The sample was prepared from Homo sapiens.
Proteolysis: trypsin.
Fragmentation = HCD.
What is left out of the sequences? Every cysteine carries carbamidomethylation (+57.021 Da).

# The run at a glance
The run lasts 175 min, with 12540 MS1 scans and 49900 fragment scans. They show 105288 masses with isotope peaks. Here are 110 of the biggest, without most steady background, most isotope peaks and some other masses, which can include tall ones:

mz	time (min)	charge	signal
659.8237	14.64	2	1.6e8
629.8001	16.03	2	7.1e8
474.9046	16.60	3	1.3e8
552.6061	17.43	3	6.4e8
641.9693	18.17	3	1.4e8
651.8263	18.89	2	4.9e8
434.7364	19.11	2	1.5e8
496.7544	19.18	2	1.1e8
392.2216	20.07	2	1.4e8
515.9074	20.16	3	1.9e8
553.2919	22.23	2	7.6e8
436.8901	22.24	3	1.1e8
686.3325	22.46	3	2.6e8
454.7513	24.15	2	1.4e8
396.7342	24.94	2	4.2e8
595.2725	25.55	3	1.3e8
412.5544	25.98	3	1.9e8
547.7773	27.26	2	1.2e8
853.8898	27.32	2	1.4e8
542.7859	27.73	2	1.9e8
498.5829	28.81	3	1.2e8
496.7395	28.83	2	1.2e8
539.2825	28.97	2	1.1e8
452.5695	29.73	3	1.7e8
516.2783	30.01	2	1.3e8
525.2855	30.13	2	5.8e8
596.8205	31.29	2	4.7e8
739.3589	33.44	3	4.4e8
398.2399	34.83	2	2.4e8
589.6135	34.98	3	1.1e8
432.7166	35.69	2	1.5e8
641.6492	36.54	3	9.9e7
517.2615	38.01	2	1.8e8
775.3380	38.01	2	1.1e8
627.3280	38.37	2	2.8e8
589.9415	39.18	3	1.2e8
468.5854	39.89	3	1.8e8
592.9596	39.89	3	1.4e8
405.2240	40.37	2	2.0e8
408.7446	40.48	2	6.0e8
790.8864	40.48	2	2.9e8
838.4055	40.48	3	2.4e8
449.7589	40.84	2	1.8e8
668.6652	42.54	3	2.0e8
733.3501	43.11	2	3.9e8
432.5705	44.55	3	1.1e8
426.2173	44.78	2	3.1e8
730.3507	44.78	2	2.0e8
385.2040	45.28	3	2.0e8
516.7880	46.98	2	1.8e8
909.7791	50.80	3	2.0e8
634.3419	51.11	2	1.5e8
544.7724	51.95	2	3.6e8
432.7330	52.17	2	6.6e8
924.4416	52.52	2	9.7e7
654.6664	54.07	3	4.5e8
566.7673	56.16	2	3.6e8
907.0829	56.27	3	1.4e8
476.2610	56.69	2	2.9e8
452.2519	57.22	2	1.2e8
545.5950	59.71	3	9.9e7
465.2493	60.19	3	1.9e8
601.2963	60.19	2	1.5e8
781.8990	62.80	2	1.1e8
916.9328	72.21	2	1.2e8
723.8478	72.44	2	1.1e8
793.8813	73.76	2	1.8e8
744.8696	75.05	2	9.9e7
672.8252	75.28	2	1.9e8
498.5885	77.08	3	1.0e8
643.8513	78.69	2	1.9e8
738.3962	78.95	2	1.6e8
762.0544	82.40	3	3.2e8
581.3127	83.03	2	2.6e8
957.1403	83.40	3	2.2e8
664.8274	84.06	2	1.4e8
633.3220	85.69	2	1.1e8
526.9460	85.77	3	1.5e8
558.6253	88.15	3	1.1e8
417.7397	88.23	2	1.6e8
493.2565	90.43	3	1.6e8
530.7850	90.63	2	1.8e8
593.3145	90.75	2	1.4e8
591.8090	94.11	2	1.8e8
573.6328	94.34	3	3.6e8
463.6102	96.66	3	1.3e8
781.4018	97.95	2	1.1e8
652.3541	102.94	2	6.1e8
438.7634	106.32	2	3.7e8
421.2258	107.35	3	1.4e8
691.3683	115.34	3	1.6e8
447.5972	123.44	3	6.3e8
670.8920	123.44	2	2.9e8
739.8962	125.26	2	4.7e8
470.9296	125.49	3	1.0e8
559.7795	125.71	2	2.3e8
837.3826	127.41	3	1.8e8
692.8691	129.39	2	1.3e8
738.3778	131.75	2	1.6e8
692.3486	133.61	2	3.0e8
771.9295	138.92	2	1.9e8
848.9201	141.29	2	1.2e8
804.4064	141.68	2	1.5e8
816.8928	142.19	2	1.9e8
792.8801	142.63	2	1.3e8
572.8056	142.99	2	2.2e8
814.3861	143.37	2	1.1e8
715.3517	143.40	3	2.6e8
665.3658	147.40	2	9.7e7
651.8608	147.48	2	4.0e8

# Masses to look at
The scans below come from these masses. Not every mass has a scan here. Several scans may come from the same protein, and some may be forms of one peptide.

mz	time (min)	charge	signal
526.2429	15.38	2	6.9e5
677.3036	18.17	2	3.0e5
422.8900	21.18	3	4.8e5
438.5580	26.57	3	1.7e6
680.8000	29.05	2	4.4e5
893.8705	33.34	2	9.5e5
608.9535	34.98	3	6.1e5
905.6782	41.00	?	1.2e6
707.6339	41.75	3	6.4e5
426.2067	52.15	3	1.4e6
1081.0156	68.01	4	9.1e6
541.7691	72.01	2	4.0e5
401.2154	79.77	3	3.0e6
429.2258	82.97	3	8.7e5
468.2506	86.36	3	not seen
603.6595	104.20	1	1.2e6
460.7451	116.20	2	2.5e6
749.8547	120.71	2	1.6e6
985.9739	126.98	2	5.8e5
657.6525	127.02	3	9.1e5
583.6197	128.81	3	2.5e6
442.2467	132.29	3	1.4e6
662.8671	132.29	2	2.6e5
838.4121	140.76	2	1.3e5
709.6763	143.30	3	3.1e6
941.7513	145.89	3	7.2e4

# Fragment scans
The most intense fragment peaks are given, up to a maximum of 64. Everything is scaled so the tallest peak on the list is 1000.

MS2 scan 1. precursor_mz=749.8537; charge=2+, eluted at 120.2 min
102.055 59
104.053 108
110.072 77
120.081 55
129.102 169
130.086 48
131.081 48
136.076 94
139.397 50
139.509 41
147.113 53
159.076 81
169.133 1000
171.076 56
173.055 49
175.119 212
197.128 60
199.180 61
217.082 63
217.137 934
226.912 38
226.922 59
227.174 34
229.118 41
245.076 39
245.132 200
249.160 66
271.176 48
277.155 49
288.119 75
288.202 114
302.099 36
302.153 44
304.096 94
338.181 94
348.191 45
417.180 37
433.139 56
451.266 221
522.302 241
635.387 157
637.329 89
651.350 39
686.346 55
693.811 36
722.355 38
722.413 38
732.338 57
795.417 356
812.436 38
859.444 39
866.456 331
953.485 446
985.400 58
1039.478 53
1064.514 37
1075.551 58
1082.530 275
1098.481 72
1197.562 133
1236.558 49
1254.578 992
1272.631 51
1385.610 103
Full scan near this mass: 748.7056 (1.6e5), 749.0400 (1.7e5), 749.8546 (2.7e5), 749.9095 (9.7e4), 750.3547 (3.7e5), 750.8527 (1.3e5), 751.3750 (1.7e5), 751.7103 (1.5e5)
Interpretation: LMGDESACIAYIR, secure, 99%
Marked peaks:
102.055: imm. E
104.053: imm. M
131.081: internal SA-CO
136.076: imm. Y
159.076: internal SA
173.055: internal GD
175.119: y1
217.082: internal ES
217.137: a2
245.076: internal DE
245.132: b2
249.160: internal YI-CO
271.176: y2-NH3
277.155: internal YI
288.119: internal ESA
288.202: y2
302.099: internal GDE
302.153: b3
304.096: internal MGD
348.191: internal IAY
417.180: b4
433.139: internal MGDE
451.266: y3
522.302: y4
635.387: y5
795.417: y6
866.456: y7
953.485: y8
1064.514: y9-H2O
1082.530: y9
1197.562: y10
1236.558: y11-H2O
1254.578: y11
1385.610: y12

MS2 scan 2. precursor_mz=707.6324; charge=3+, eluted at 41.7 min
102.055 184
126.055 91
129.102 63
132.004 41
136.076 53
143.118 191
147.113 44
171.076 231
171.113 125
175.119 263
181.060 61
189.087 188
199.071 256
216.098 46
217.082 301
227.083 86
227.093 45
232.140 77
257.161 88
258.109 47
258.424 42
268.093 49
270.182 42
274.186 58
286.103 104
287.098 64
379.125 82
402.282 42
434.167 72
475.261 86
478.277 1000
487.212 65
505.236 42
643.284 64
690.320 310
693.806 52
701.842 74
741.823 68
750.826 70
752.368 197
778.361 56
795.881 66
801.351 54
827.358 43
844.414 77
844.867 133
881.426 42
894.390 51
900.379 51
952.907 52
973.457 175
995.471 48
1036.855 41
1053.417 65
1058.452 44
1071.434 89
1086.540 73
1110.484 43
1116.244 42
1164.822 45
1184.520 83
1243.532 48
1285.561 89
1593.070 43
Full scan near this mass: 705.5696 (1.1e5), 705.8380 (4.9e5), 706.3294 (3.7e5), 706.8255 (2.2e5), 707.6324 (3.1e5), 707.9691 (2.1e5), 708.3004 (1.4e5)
Interpretation: ESSESTNTTIEDEDT(ph)KVR, probable, 90%
Marked peaks:
102.055: a1
175.119: y1
189.087: a2
199.071: b2-H2O
216.098: internal TN
217.082: b2
257.161: y2-NH3
274.186: y2
286.103: b3-H2O
402.282: y3
643.284: y10 2+
693.806: y11 2+
701.842: y12-H3PO4 2+
741.823: y12-H2O 2+
750.826: y12 2+
752.368: y13-H3PO4 2+
795.881: y14-H3PO4 2+
801.351: y13 2+
827.358: y6
844.414: y7-H3PO4
844.867: y14 2+
900.379: y15-H2O 2+
952.907: y16 2+
973.457: y8-H3PO4
1053.417: y8-H2O
1071.434: y8
1086.540: y9-H3PO4
1184.520: y9
1285.561: y10

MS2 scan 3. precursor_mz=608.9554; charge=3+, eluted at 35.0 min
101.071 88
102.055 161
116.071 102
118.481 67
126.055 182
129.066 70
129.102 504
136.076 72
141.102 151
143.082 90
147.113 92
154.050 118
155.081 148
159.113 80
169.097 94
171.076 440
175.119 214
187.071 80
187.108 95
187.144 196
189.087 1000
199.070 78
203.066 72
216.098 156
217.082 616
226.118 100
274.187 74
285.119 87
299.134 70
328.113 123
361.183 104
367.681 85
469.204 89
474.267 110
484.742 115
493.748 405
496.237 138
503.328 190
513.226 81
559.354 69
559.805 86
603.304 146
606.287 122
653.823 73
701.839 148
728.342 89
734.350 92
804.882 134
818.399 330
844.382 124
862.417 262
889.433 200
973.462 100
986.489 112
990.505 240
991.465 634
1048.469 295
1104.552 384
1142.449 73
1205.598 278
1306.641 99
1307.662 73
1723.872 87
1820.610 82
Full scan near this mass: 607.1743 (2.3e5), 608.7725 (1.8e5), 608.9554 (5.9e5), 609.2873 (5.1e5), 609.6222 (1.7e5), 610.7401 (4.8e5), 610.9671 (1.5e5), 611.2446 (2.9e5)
Against scan 2, this peptide measures about 296.03 Da lighter. Shared peaks include that scan's y1 and y2. Moved by the same mass, divided by the ion's charge: scan 2's y16 2+ to 804.882 (y14 2+ here).
Interpretation: SESTNTTIEDEDTKVR, secure, 99%
Marked peaks:
102.055: imm. E
175.119: y1
189.087: a2
199.070: b2-H2O
216.098: internal TN
217.082: b2
274.187: y2
496.237: y8 2+
503.328: y4
603.304: y10 2+
653.823: y11 2+
701.839: y12-H2O 2+
804.882: y14 2+
862.417: y7
973.462: y8-H2O
991.465: y8
1104.552: y9
1205.598: y10
1306.641: y11

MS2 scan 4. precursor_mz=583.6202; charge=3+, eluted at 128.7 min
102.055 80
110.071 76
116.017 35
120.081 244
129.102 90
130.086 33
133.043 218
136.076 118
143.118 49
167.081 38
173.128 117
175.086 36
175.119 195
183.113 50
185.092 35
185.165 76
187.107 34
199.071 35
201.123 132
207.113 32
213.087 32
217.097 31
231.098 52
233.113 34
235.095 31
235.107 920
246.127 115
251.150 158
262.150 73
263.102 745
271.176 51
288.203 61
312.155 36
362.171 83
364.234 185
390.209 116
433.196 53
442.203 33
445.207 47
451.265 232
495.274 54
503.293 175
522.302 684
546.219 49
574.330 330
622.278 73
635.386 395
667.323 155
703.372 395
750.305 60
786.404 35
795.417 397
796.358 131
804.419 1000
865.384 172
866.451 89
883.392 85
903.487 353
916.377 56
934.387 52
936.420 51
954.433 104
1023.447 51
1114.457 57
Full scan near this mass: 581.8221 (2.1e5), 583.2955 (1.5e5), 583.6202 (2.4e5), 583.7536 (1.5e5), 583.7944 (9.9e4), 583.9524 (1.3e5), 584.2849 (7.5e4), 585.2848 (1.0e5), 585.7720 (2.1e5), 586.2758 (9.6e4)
Compared with scan 1, the neutral mass is about 250.15 Da heavier. The peaks in common include that scan's y1, y2, y3, y4, y5, y6 and y7. Shifted by that mass: scan 1's b2 to 495.274 (b4 here), b4 to 667.323 (b6 here).
Interpretation: IHLMGDESACIAYIR, secure, 99%
Marked peaks:
102.055: imm. E
110.071: imm. H
133.043: imm. C(cam)
136.076: imm. Y
175.119: y1
251.150: b2
271.176: y2-NH3
288.203: y2
364.234: b3
433.196: b8-H2O 2+
442.203: b8 2+
451.265: y3
495.274: b4
522.302: y4
635.386: y5
667.323: b6
795.417: y6
796.358: b7
865.384: b8-H2O
866.451: y7
883.392: b8
936.420: b9-H2O
954.433: b9
1114.457: b10

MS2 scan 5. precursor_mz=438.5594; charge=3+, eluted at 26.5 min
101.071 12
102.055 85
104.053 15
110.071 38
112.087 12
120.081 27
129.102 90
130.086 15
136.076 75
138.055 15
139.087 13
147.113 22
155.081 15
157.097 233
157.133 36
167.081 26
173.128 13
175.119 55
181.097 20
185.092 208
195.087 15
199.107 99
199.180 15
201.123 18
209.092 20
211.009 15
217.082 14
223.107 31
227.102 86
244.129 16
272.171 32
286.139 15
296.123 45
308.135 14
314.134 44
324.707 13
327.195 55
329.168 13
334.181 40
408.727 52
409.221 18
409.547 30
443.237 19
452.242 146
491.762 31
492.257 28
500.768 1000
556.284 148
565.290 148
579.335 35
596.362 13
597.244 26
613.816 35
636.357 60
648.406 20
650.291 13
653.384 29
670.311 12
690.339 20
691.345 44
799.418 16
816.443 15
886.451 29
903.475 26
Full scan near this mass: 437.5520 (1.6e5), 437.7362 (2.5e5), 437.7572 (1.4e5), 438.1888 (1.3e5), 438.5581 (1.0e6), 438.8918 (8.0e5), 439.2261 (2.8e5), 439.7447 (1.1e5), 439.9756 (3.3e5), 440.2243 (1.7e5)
Interpretation: SPEPSYGPARPR, secure, 99%
Marked peaks:
102.055: imm. E
112.087: imm. R-NH3
136.076: imm. Y
155.081: internal GP
157.097: a2
167.081: b2-H2O
175.119: y1
185.092: b2
199.107: internal PE-CO
209.092: internal PE-H2O
227.102: internal PE
272.171: y2
286.139: a3
296.123: b3-H2O
314.134: b3
327.195: y6 2+
334.181: y9 3+
408.727: y7 2+
409.547: y11 3+
443.237: y8-H2O 2+
452.242: y8 2+
491.762: y9-H2O 2+
492.257: y9-NH3 2+
500.768: y9 2+
556.284: y10-H2O 2+
565.290: y10 2+
579.335: y5-NH3
596.362: y5
613.816: y11 2+
636.357: y6-NH3
653.384: y6
799.418: y7-NH3
816.443: y7
886.451: y8-NH3
903.475: y8

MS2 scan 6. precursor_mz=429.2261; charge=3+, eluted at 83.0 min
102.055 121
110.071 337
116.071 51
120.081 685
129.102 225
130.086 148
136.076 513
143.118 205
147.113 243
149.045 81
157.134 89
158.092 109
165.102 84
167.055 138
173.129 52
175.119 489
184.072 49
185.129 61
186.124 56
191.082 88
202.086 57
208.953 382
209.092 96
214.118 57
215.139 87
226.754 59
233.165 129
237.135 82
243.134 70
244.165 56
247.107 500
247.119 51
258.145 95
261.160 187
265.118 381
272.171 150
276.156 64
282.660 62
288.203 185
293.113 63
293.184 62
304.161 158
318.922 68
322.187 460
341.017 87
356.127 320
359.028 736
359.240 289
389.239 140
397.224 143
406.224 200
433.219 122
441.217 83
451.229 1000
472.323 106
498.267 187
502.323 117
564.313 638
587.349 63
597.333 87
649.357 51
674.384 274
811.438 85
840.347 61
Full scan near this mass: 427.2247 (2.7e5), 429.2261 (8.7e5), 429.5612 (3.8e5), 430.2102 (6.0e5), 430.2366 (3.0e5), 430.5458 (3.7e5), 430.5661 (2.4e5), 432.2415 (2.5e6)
Interpretation: NNFVHSDLALR, secure, 99%
Marked peaks:
110.071: imm. H
120.081: imm. F
158.092: y1-NH3
175.119: y1
288.203: y2
359.240: y3
406.224: y7 2+
472.323: y4
587.349: y5
674.384: y6
811.438: y7

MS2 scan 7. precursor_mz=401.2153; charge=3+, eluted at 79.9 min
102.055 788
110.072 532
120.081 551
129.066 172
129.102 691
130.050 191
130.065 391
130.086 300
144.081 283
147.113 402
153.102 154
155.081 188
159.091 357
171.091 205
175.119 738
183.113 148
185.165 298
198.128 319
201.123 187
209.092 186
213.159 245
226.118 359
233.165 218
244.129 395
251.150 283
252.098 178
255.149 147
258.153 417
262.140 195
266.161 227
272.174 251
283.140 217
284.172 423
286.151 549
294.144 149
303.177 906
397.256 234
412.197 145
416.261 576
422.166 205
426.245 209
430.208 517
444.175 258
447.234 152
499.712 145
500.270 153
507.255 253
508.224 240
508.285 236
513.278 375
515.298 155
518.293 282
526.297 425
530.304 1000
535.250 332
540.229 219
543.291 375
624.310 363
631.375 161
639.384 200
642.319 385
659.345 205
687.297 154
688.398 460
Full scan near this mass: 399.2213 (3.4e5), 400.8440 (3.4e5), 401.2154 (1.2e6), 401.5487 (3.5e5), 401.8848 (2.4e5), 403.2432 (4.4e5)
Interpretation: DKWIENLQR, secure, 99%
Marked peaks:
102.055: imm. E
159.091: imm. W
175.119: y1
226.118: b2-H2O
244.129: b2
286.151: y2-NH3
303.177: y2
412.197: b3-H2O
416.261: y3
430.208: b3
513.278: y4-NH3
515.298: a4
530.304: y4
543.291: b4
642.319: y5-NH3
659.345: y5

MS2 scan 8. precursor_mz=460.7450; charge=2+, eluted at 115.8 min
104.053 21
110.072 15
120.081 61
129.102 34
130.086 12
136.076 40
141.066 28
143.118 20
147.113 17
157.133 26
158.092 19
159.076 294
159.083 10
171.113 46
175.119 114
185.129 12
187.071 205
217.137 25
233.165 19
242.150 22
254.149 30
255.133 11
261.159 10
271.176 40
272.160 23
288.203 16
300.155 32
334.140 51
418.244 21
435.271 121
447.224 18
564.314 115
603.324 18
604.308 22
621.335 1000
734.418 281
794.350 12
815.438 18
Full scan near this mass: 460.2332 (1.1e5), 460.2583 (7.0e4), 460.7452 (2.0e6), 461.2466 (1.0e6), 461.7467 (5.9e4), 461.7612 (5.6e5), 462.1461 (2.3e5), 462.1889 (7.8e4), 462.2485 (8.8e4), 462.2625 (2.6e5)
Interpretation: DAIGEFIR, secure, 99%
Marked peaks:
120.081: imm. F
143.118: internal IG-CO
157.133: internal AI-CO
158.092: y1-NH3
159.076: a2
171.113: internal IG
175.119: y1
185.129: internal AI
187.071: b2
233.165: internal FI-CO
242.150: internal AIG
261.159: internal FI
271.176: y2-NH3
272.160: a3
288.203: y2
300.155: b3
334.140: internal GEF
418.244: y3-NH3
435.271: y3
447.224: internal IGEF
564.314: y4
603.324: y5-H2O
604.308: y5-NH3
621.335: y5
734.418: y6

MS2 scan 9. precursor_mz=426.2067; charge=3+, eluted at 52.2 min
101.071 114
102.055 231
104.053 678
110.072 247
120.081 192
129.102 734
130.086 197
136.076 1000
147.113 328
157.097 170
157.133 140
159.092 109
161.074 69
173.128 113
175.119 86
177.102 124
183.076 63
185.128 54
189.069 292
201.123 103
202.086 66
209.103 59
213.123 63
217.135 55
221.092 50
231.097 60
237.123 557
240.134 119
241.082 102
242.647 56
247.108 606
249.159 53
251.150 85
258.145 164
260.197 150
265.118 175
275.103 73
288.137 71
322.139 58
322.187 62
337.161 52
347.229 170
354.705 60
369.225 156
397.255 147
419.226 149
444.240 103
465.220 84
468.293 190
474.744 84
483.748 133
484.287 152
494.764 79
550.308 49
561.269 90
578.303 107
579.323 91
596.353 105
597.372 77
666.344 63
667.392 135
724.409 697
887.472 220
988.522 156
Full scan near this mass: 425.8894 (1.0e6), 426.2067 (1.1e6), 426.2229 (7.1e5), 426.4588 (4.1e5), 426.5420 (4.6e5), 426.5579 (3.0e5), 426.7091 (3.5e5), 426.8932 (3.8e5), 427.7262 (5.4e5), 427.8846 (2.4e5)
Interpretation: EYEEEIHSLK, secure, 99%
Marked peaks:
102.055: a1
110.072: imm. H
129.102: y1-H2O
130.086: y1-NH3
136.076: imm. Y
147.113: y1
242.647: y4 2+
260.197: y2
265.118: a2
275.103: b2-H2O
347.229: y3
354.705: y6-H2O 2+
419.226: y7-H2O 2+
483.748: y8-H2O 2+
484.287: y4
597.372: y5
Apparently also in the isolation window: MGVTYGAQAHLK/3 at m/z 425.89, with b2 189.069, b3 288.137, y3 397.255, y4 468.293, y5 596.353, y6 667.392, y7 724.409, y8 887.472, y9 988.522

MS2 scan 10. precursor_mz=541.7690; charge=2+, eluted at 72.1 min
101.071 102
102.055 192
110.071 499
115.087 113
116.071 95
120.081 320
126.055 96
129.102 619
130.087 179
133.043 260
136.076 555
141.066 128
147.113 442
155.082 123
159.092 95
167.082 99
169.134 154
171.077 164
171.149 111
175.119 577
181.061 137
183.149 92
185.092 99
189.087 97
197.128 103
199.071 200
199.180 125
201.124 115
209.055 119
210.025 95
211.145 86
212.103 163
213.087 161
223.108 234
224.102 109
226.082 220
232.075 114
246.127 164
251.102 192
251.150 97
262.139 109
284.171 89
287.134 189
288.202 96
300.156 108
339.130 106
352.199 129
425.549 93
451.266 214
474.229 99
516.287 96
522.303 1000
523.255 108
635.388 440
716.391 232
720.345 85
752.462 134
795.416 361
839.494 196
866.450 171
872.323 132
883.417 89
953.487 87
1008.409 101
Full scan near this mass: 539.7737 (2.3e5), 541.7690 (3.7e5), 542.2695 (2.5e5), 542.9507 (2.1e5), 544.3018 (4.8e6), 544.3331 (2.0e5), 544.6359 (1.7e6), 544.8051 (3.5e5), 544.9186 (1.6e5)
Compared with scan 1, this peptide measures about 416.17 Da lighter. Recurring here: scan 1's y1, y2, y3, y4, y5, y6, y7 and y8.
Interpretation: ESACIAYIR, secure, 99%
Marked peaks:
102.055: a1
133.043: imm. C(cam)
136.076: imm. Y
175.119: y1
189.087: a2
199.071: b2-H2O
288.202: y2
451.266: y3
522.303: y4
635.388: y5
795.416: y6
866.450: y7
953.487: y8

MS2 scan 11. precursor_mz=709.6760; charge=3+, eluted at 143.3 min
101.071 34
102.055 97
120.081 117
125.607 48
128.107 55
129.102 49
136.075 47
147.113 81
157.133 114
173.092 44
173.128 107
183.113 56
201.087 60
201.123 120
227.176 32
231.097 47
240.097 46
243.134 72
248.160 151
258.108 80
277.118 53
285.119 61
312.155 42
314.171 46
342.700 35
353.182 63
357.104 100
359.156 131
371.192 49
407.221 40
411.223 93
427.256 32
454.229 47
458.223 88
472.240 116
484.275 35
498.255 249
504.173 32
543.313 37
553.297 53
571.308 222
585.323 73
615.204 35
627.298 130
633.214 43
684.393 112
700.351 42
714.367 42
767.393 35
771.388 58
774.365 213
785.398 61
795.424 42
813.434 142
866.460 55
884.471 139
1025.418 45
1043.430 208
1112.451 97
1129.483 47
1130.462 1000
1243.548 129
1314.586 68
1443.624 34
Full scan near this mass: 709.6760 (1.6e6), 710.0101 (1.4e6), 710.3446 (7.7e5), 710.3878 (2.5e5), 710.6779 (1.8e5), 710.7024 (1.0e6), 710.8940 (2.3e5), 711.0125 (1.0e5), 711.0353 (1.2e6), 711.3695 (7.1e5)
Interpretation: VTEQLIEAISN(-nh3)GDFESYTK, favoured, 70%
Marked peaks:
101.071: imm. Q
102.055: imm. E
120.081: imm. F
129.102: y1-H2O
136.075: imm. Y
147.113: y1
173.092: internal EA-CO
173.128: a2
183.113: b2-H2O
201.087: internal EA
201.123: b2
227.176: internal LI
231.097: internal TE
240.097: internal EQ-H2O
243.134: internal IE
248.160: y2
258.108: internal EQ
277.118: internal FE
312.155: b3-H2O
314.171: internal IEA
353.182: internal EQL-H2O
357.104: internal SN(-nh3)GD
359.156: internal TEQ
371.192: internal EQL
411.223: y3
427.256: internal LIEA
458.223: b4
472.240: internal TEQL
484.275: internal EQLI
498.255: y4
543.313: a5
553.297: b5-H2O
571.308: b5
627.298: y5
684.393: b6
774.365: y6
795.424: b7-H2O
813.434: b7
866.460: b8-H2O
884.471: b8
1025.418: y9-H2O
1043.430: y9
1112.451: y10-H2O
1130.462: y10
1243.548: y11
1314.586: y12
1443.624: y13

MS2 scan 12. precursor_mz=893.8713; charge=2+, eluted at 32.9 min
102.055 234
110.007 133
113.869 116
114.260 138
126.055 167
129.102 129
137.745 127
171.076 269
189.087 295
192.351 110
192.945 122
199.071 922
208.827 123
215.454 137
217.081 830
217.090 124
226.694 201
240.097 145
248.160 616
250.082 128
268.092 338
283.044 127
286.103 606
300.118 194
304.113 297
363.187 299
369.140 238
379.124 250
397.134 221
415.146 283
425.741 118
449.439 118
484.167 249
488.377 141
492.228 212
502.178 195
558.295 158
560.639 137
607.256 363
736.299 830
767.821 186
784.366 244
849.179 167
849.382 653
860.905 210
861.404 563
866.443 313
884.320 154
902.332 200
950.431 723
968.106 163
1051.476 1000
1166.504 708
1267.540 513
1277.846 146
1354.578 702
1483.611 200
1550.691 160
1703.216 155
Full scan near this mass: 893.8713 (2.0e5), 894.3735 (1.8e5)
Interpretation: ESSESTN(deam)TTIEDEDTK, secure, 99%
Marked peaks:
102.055: a1
129.102: y1-H2O
189.087: a2
199.071: b2-H2O
217.081: b2
248.160: y2
286.103: b3-H2O
304.113: b3
363.187: y3
415.146: b4-H2O
492.228: y4
502.178: b5-H2O
607.256: y5
736.299: y6
849.382: y7
950.431: y8
1051.476: y9
1166.504: y10
1267.540: y11
1354.578: y12
1483.611: y13

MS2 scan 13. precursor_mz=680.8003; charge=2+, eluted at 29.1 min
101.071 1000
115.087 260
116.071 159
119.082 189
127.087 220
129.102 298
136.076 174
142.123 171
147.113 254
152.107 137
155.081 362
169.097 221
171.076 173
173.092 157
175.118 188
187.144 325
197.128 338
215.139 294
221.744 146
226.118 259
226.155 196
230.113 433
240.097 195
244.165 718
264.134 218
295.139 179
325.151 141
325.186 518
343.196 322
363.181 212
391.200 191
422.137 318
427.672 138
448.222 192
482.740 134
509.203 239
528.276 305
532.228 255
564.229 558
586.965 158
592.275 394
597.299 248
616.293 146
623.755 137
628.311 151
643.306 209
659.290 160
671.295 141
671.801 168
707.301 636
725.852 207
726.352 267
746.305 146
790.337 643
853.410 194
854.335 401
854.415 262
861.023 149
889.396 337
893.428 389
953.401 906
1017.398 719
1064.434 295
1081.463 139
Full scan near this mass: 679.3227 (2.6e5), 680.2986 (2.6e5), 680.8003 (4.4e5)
Interpretation: no reliable match

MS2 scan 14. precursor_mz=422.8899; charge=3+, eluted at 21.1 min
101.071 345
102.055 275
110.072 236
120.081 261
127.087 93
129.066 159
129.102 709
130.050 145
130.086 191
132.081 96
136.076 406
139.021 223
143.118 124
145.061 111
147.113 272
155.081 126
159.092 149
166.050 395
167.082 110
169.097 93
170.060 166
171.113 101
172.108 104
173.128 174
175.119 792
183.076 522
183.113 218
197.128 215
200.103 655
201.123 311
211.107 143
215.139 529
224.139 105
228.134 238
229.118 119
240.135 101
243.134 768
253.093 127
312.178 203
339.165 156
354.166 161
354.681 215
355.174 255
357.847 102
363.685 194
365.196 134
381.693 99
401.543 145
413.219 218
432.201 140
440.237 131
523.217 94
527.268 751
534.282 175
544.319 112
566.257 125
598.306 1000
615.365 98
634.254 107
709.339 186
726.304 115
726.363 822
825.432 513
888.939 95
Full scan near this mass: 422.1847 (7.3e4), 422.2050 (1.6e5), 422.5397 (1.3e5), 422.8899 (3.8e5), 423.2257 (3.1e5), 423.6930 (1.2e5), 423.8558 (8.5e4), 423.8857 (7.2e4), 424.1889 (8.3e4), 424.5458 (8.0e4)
Interpretation: AQLEVQASQHR, secure, 99%
Marked peaks:
101.071: imm. Q
102.055: imm. E
110.072: imm. H
172.108: a2
175.119: y1
183.076: b2-NH3
200.103: b2
201.123: internal EV-CO
211.107: internal EV-H2O
215.139: internal LE-CO
228.134: internal VQ
229.118: internal EV
243.134: internal LE
312.178: y2
354.681: y6-H2O 2+
355.174: y6-NH3 2+
363.685: y6 2+
413.219: y7 2+
440.237: y3
527.268: y4
534.282: y9 2+
598.306: y5
709.339: y6-NH3
726.363: y6
825.432: y7

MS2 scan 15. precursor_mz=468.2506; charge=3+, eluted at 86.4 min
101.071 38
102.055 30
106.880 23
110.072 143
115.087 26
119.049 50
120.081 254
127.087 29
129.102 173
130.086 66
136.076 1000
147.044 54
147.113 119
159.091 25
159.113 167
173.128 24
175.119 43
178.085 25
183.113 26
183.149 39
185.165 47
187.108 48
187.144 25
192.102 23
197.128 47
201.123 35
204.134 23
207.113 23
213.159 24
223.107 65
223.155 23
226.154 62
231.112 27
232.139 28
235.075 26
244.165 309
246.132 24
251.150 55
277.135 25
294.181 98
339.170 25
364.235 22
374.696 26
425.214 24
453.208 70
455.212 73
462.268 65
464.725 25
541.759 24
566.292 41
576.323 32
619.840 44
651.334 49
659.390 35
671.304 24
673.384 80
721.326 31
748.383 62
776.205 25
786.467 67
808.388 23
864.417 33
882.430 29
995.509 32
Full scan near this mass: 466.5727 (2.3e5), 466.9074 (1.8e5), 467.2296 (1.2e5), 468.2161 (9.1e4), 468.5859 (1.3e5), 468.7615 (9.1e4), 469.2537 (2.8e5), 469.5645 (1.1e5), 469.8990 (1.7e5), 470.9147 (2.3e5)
Interpretation: unassigned

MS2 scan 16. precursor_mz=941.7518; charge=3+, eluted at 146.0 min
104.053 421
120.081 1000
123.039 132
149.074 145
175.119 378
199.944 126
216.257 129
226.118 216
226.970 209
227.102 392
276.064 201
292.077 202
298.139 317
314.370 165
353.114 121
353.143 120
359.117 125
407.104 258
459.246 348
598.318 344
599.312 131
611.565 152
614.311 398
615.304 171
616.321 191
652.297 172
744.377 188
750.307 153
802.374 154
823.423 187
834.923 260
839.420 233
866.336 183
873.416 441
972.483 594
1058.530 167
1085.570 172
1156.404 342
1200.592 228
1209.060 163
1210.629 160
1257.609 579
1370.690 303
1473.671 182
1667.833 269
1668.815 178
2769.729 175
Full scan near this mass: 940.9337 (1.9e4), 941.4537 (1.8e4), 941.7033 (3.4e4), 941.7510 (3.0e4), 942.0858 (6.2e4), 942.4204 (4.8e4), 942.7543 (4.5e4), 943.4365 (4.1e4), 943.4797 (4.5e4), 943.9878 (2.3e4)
Interpretation: MCDP(ox)GMTAFEPEALGN(deam)LVEGLDFHR, favoured, 80%; MCDPGM(ox)TAFEPEALGN(deam)LVEGLDFHR, outside chance, 15%
Marked peaks (top candidate):
104.053: imm. M
120.081: imm. F
175.119: y1
227.102: internal EP
276.064: internal CD
292.077: b2
298.139: internal PEA
407.104: b3
459.246: y3
744.377: y6
873.416: y7
972.483: y8
1058.530: y19 2+
1085.570: y9
1156.404: b10
1200.592: y10
1209.060: y22 2+
1257.609: y11
1370.690: y12
1667.833: y15

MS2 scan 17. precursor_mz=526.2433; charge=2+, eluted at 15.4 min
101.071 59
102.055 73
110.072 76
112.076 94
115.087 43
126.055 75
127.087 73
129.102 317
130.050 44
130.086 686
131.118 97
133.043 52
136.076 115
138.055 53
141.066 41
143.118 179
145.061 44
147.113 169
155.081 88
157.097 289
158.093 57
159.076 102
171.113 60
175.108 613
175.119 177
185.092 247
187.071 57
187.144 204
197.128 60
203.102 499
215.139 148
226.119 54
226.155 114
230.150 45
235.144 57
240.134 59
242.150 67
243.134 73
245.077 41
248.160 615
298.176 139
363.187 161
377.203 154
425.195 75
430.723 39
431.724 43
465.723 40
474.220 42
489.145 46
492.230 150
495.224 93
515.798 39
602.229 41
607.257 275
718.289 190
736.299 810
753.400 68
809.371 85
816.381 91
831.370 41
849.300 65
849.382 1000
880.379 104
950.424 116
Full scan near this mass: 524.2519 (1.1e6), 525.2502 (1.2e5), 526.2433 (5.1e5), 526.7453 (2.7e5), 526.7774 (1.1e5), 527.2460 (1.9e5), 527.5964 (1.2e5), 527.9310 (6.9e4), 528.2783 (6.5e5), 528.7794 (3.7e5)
Against scan 12, the neutral mass is about 735.26 Da lighter. The peaks in common include scan 12's y2, y3, y4, y5, y6, y7 and y8.
Interpretation: TTIEDEDTK, secure, 99%
Marked peaks:
102.055: imm. E
129.102: y1-H2O
130.086: y1-NH3
147.113: y1
175.108: a2
185.092: b2-H2O
187.144: internal TI-CO
197.128: internal TI-H2O
203.102: b2
215.139: internal TI
230.150: y2-H2O
243.134: internal IE
245.077: internal ED
248.160: y2
298.176: b3-H2O
363.187: y3
425.195: y7 2+
474.220: y4-H2O
489.145: internal EDED
492.230: y4
607.257: y5
718.289: y6-H2O
736.299: y6
831.370: y7-H2O
849.382: y7
950.424: y8

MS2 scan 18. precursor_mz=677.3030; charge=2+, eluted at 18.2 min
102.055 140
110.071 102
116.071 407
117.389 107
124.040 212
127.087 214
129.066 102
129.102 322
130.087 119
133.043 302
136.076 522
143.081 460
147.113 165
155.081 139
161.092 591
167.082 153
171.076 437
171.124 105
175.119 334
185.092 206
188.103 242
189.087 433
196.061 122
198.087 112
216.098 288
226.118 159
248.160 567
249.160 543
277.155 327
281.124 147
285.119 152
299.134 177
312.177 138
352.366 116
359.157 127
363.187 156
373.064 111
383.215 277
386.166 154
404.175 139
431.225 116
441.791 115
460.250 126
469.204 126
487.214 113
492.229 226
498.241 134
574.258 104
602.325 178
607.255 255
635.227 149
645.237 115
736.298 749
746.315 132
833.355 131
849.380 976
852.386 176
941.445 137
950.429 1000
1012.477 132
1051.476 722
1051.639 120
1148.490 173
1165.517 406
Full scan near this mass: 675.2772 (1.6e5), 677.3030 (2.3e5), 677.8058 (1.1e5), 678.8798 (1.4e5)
Relative to scan 17, the neutral mass is about 302.12 Da heavier. Shared peaks include scan 17's y1, y2, y3, y4, y5, y6, y7 and y8.
Interpretation: STNTTIEDEDTK, secure, 99%
Marked peaks:
102.055: imm. E
129.102: y1-H2O
130.087: y1-NH3
147.113: y1
161.092: a2
171.076: b2-H2O
188.103: internal TN-CO
189.087: b2
198.087: internal TN-H2O
216.098: internal TN
248.160: y2
285.119: b3-H2O
363.187: y3
386.166: b4-H2O
404.175: b4
487.214: b5-H2O
492.229: y4
574.258: y10-H2O 2+
607.255: y5
736.298: y6
849.380: y7
950.429: y8
1051.476: y9
1148.490: y10-NH3
1165.517: y10

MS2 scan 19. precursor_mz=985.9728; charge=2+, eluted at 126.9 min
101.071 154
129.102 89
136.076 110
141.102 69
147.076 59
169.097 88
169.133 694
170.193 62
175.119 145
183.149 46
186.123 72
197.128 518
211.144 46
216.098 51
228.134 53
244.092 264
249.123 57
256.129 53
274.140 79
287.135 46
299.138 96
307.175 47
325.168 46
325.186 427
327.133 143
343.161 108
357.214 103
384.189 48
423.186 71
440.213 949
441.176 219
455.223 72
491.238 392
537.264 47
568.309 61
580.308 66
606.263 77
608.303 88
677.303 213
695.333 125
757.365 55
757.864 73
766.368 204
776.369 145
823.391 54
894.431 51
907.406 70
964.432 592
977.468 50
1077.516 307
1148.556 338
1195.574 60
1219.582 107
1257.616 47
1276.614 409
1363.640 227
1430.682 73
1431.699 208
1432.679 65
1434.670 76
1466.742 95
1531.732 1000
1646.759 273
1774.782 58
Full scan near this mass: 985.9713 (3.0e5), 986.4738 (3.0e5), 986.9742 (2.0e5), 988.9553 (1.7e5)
Interpretation: PVQDPASGAALGMVADCGVR, secure, 99%
Marked peaks:
101.071: imm. Q
141.102: internal PA-CO
169.097: internal PA
169.133: a2
175.119: y1
197.128: b2
216.098: internal ASG
228.134: internal VQ
244.092: internal QD
256.129: internal PAS
287.135: internal ASGA
307.175: b3-H2O
325.186: b3
343.161: internal VQD
384.189: internal PASGA
423.186: b4-NH3
440.213: b4
455.223: internal PASGAA
491.238: y4
537.264: b5
580.308: a6
606.263: y5
608.303: b6
677.303: y6
695.333: b7
757.365: y16-H2O 2+
757.864: y16-NH3 2+
766.368: y16 2+
776.369: y7
823.391: b9
894.431: b10
907.406: y8
964.432: y9
977.468: parent-NH3 2+
1077.516: y10
1148.556: y11
1195.574: b13
1219.582: y12
1276.614: y13
1363.640: y14
1434.670: y15
1531.732: y16
1646.759: y17

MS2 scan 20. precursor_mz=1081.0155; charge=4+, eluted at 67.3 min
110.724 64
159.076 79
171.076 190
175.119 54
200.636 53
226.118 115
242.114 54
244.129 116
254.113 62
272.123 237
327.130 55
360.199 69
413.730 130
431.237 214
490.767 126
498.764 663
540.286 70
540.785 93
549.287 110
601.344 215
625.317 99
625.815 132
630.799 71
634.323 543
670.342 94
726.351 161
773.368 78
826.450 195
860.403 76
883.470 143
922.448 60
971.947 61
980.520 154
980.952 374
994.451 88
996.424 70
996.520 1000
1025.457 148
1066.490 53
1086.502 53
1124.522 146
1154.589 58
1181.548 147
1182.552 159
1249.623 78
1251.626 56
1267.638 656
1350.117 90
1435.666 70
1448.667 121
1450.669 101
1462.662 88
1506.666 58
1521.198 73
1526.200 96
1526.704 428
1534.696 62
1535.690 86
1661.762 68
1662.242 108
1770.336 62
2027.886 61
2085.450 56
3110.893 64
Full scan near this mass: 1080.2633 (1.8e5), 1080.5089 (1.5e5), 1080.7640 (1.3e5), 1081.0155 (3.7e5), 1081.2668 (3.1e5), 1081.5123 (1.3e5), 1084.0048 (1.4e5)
Interpretation: unknown

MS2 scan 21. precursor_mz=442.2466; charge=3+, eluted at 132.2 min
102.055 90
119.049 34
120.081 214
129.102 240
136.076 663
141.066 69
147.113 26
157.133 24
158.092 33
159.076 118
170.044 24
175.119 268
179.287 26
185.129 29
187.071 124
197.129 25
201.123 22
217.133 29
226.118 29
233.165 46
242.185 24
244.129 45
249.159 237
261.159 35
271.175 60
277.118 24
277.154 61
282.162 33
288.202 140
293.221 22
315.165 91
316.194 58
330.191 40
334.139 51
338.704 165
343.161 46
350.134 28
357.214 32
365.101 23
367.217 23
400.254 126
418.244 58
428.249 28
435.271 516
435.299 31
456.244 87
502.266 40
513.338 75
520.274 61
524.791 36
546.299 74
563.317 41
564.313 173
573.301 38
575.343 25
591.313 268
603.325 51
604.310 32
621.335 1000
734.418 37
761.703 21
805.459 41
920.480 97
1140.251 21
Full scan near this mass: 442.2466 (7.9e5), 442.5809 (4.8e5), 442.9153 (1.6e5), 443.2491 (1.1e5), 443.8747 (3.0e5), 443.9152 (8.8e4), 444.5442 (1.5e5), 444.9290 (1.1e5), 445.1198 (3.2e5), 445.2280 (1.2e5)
Against scan 8, the neutral mass is about 404.24 Da heavier. Shared peaks include that scan's y1, y2, y3, y4, y5 and y6. Shifted by that mass: scan 8's b2 to 591.313 (b5 here).
Interpretation: YLKDAIGEFIR, secure, 99%
Marked peaks:
102.055: imm. E
120.081: imm. F
136.076: imm. Y
157.133: internal AI-CO
158.092: y1-NH3
159.076: internal DA-CO
175.119: y1
185.129: internal AI
187.071: internal DA
233.165: internal FI-CO
242.185: internal LK
244.129: internal KD
249.159: a2
261.159: internal FI
271.175: y2-NH3
277.118: internal EF
277.154: b2
288.202: y2
315.165: internal KDA
334.139: internal GEF
357.214: internal LKD
418.244: y3-NH3
428.249: internal LKDA
435.271: y3
502.266: b4-H2O
520.274: b4
524.791: y9 2+
546.299: y4-H2O
563.317: a5
564.313: y4
573.301: b5-H2O
591.313: b5
603.325: y5-H2O
604.310: y5-NH3
621.335: y5
734.418: y6
805.459: y7
920.480: y8

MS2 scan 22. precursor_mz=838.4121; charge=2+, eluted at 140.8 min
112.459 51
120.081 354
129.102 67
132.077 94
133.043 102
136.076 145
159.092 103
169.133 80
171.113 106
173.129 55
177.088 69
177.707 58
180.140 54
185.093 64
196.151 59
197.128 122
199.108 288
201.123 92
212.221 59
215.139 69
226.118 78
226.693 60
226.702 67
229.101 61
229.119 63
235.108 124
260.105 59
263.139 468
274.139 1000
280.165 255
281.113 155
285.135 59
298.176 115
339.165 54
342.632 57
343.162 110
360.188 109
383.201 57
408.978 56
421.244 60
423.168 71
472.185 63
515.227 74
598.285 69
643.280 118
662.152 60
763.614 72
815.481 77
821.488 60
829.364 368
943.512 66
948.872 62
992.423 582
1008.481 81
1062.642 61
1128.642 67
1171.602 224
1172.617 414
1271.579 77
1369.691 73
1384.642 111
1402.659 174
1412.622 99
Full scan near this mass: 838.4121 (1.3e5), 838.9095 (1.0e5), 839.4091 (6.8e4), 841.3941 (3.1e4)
Interpretation: HFTEQWYPVTLPTG, secure, 99%
Marked peaks:
120.081: imm. F
136.076: imm. Y
159.092: imm. W
177.088: y2
274.139: y3
280.165: internal PVT-H2O
285.135: b2
298.176: internal PVT
515.227: b4
643.280: b5
829.364: b6
992.423: b7
1271.579: b10-H2O
1384.642: b11-H2O
1402.659: b11

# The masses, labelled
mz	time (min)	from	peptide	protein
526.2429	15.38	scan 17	TTIEDEDTK	CAMK2A
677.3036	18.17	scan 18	STNTTIEDEDTK	CAMK2A
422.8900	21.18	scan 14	AQLEVQASQHR	CLIP2
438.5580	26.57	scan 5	SPEPSYGPARPR	SYNGAP1
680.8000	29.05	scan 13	unknown	-
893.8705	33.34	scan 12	ESSESTN(deam)TTIEDEDTK	CAMK2A
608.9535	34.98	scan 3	SESTNTTIEDEDTKVR	CAMK2A
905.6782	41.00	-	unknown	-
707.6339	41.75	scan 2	ESSESTNTTIEDEDT(ph)KVR	CAMK2A
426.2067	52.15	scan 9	EYEEEIHSLK	SYNGAP1
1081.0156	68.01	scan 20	unknown	-
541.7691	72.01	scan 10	ESACIAYIR	CAMK2A
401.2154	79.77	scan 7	DKWIENLQR	SYNGAP1
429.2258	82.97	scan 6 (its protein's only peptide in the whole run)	NNFVHSDLALR	AATK (rests on one peptide)
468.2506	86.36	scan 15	unknown	-
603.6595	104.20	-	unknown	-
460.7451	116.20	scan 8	DAIGEFIR	SYNGAP1
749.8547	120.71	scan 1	LMGDESACIAYIR	CAMK2A
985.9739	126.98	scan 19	PVQDPASGAALGMVADCGVR	ALDH5A1
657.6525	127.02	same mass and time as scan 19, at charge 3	PVQDPASGAALGMVADCGVR	ALDH5A1
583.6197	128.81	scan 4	IHLMGDESACIAYIR	CAMK2A
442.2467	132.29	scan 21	YLKDAIGEFIR	SYNGAP1
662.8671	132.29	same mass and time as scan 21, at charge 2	YLKDAIGEFIR	SYNGAP1
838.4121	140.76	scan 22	HFTEQWYPVTLPTG	SYNGAP1
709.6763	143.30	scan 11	VTEQLIEAISN(-nh3)GDFESYTK (uncertain)	CAMK2A, if the peptide is right
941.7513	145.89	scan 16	MCDP(ox)GMTAFEPEALGN(deam)LVEGLDFHR (site uncertain)	CAMK2A

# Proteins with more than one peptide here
- Scans 1, 2, 3, 4, 10, 12, 16, 17 and 18: 9 peptides of Calcium/calmodulin-dependent protein kinase type II subunit alpha (CAMK2A, Q9UQM7). These scans cover residues 329-346, 372-396 and 419-433 of its 478 residues. Scan 11 may belong here too.
- Scans 5, 7, 8, 9, 21 and 22: 6 peptides of Ras/Rap GTPase-activating protein SynGAP (SYNGAP1, Q96PV0). These scans cover residues 240-248, 357-370, 505-515, 1094-1105 and 1197-1206 of its 1343 residues.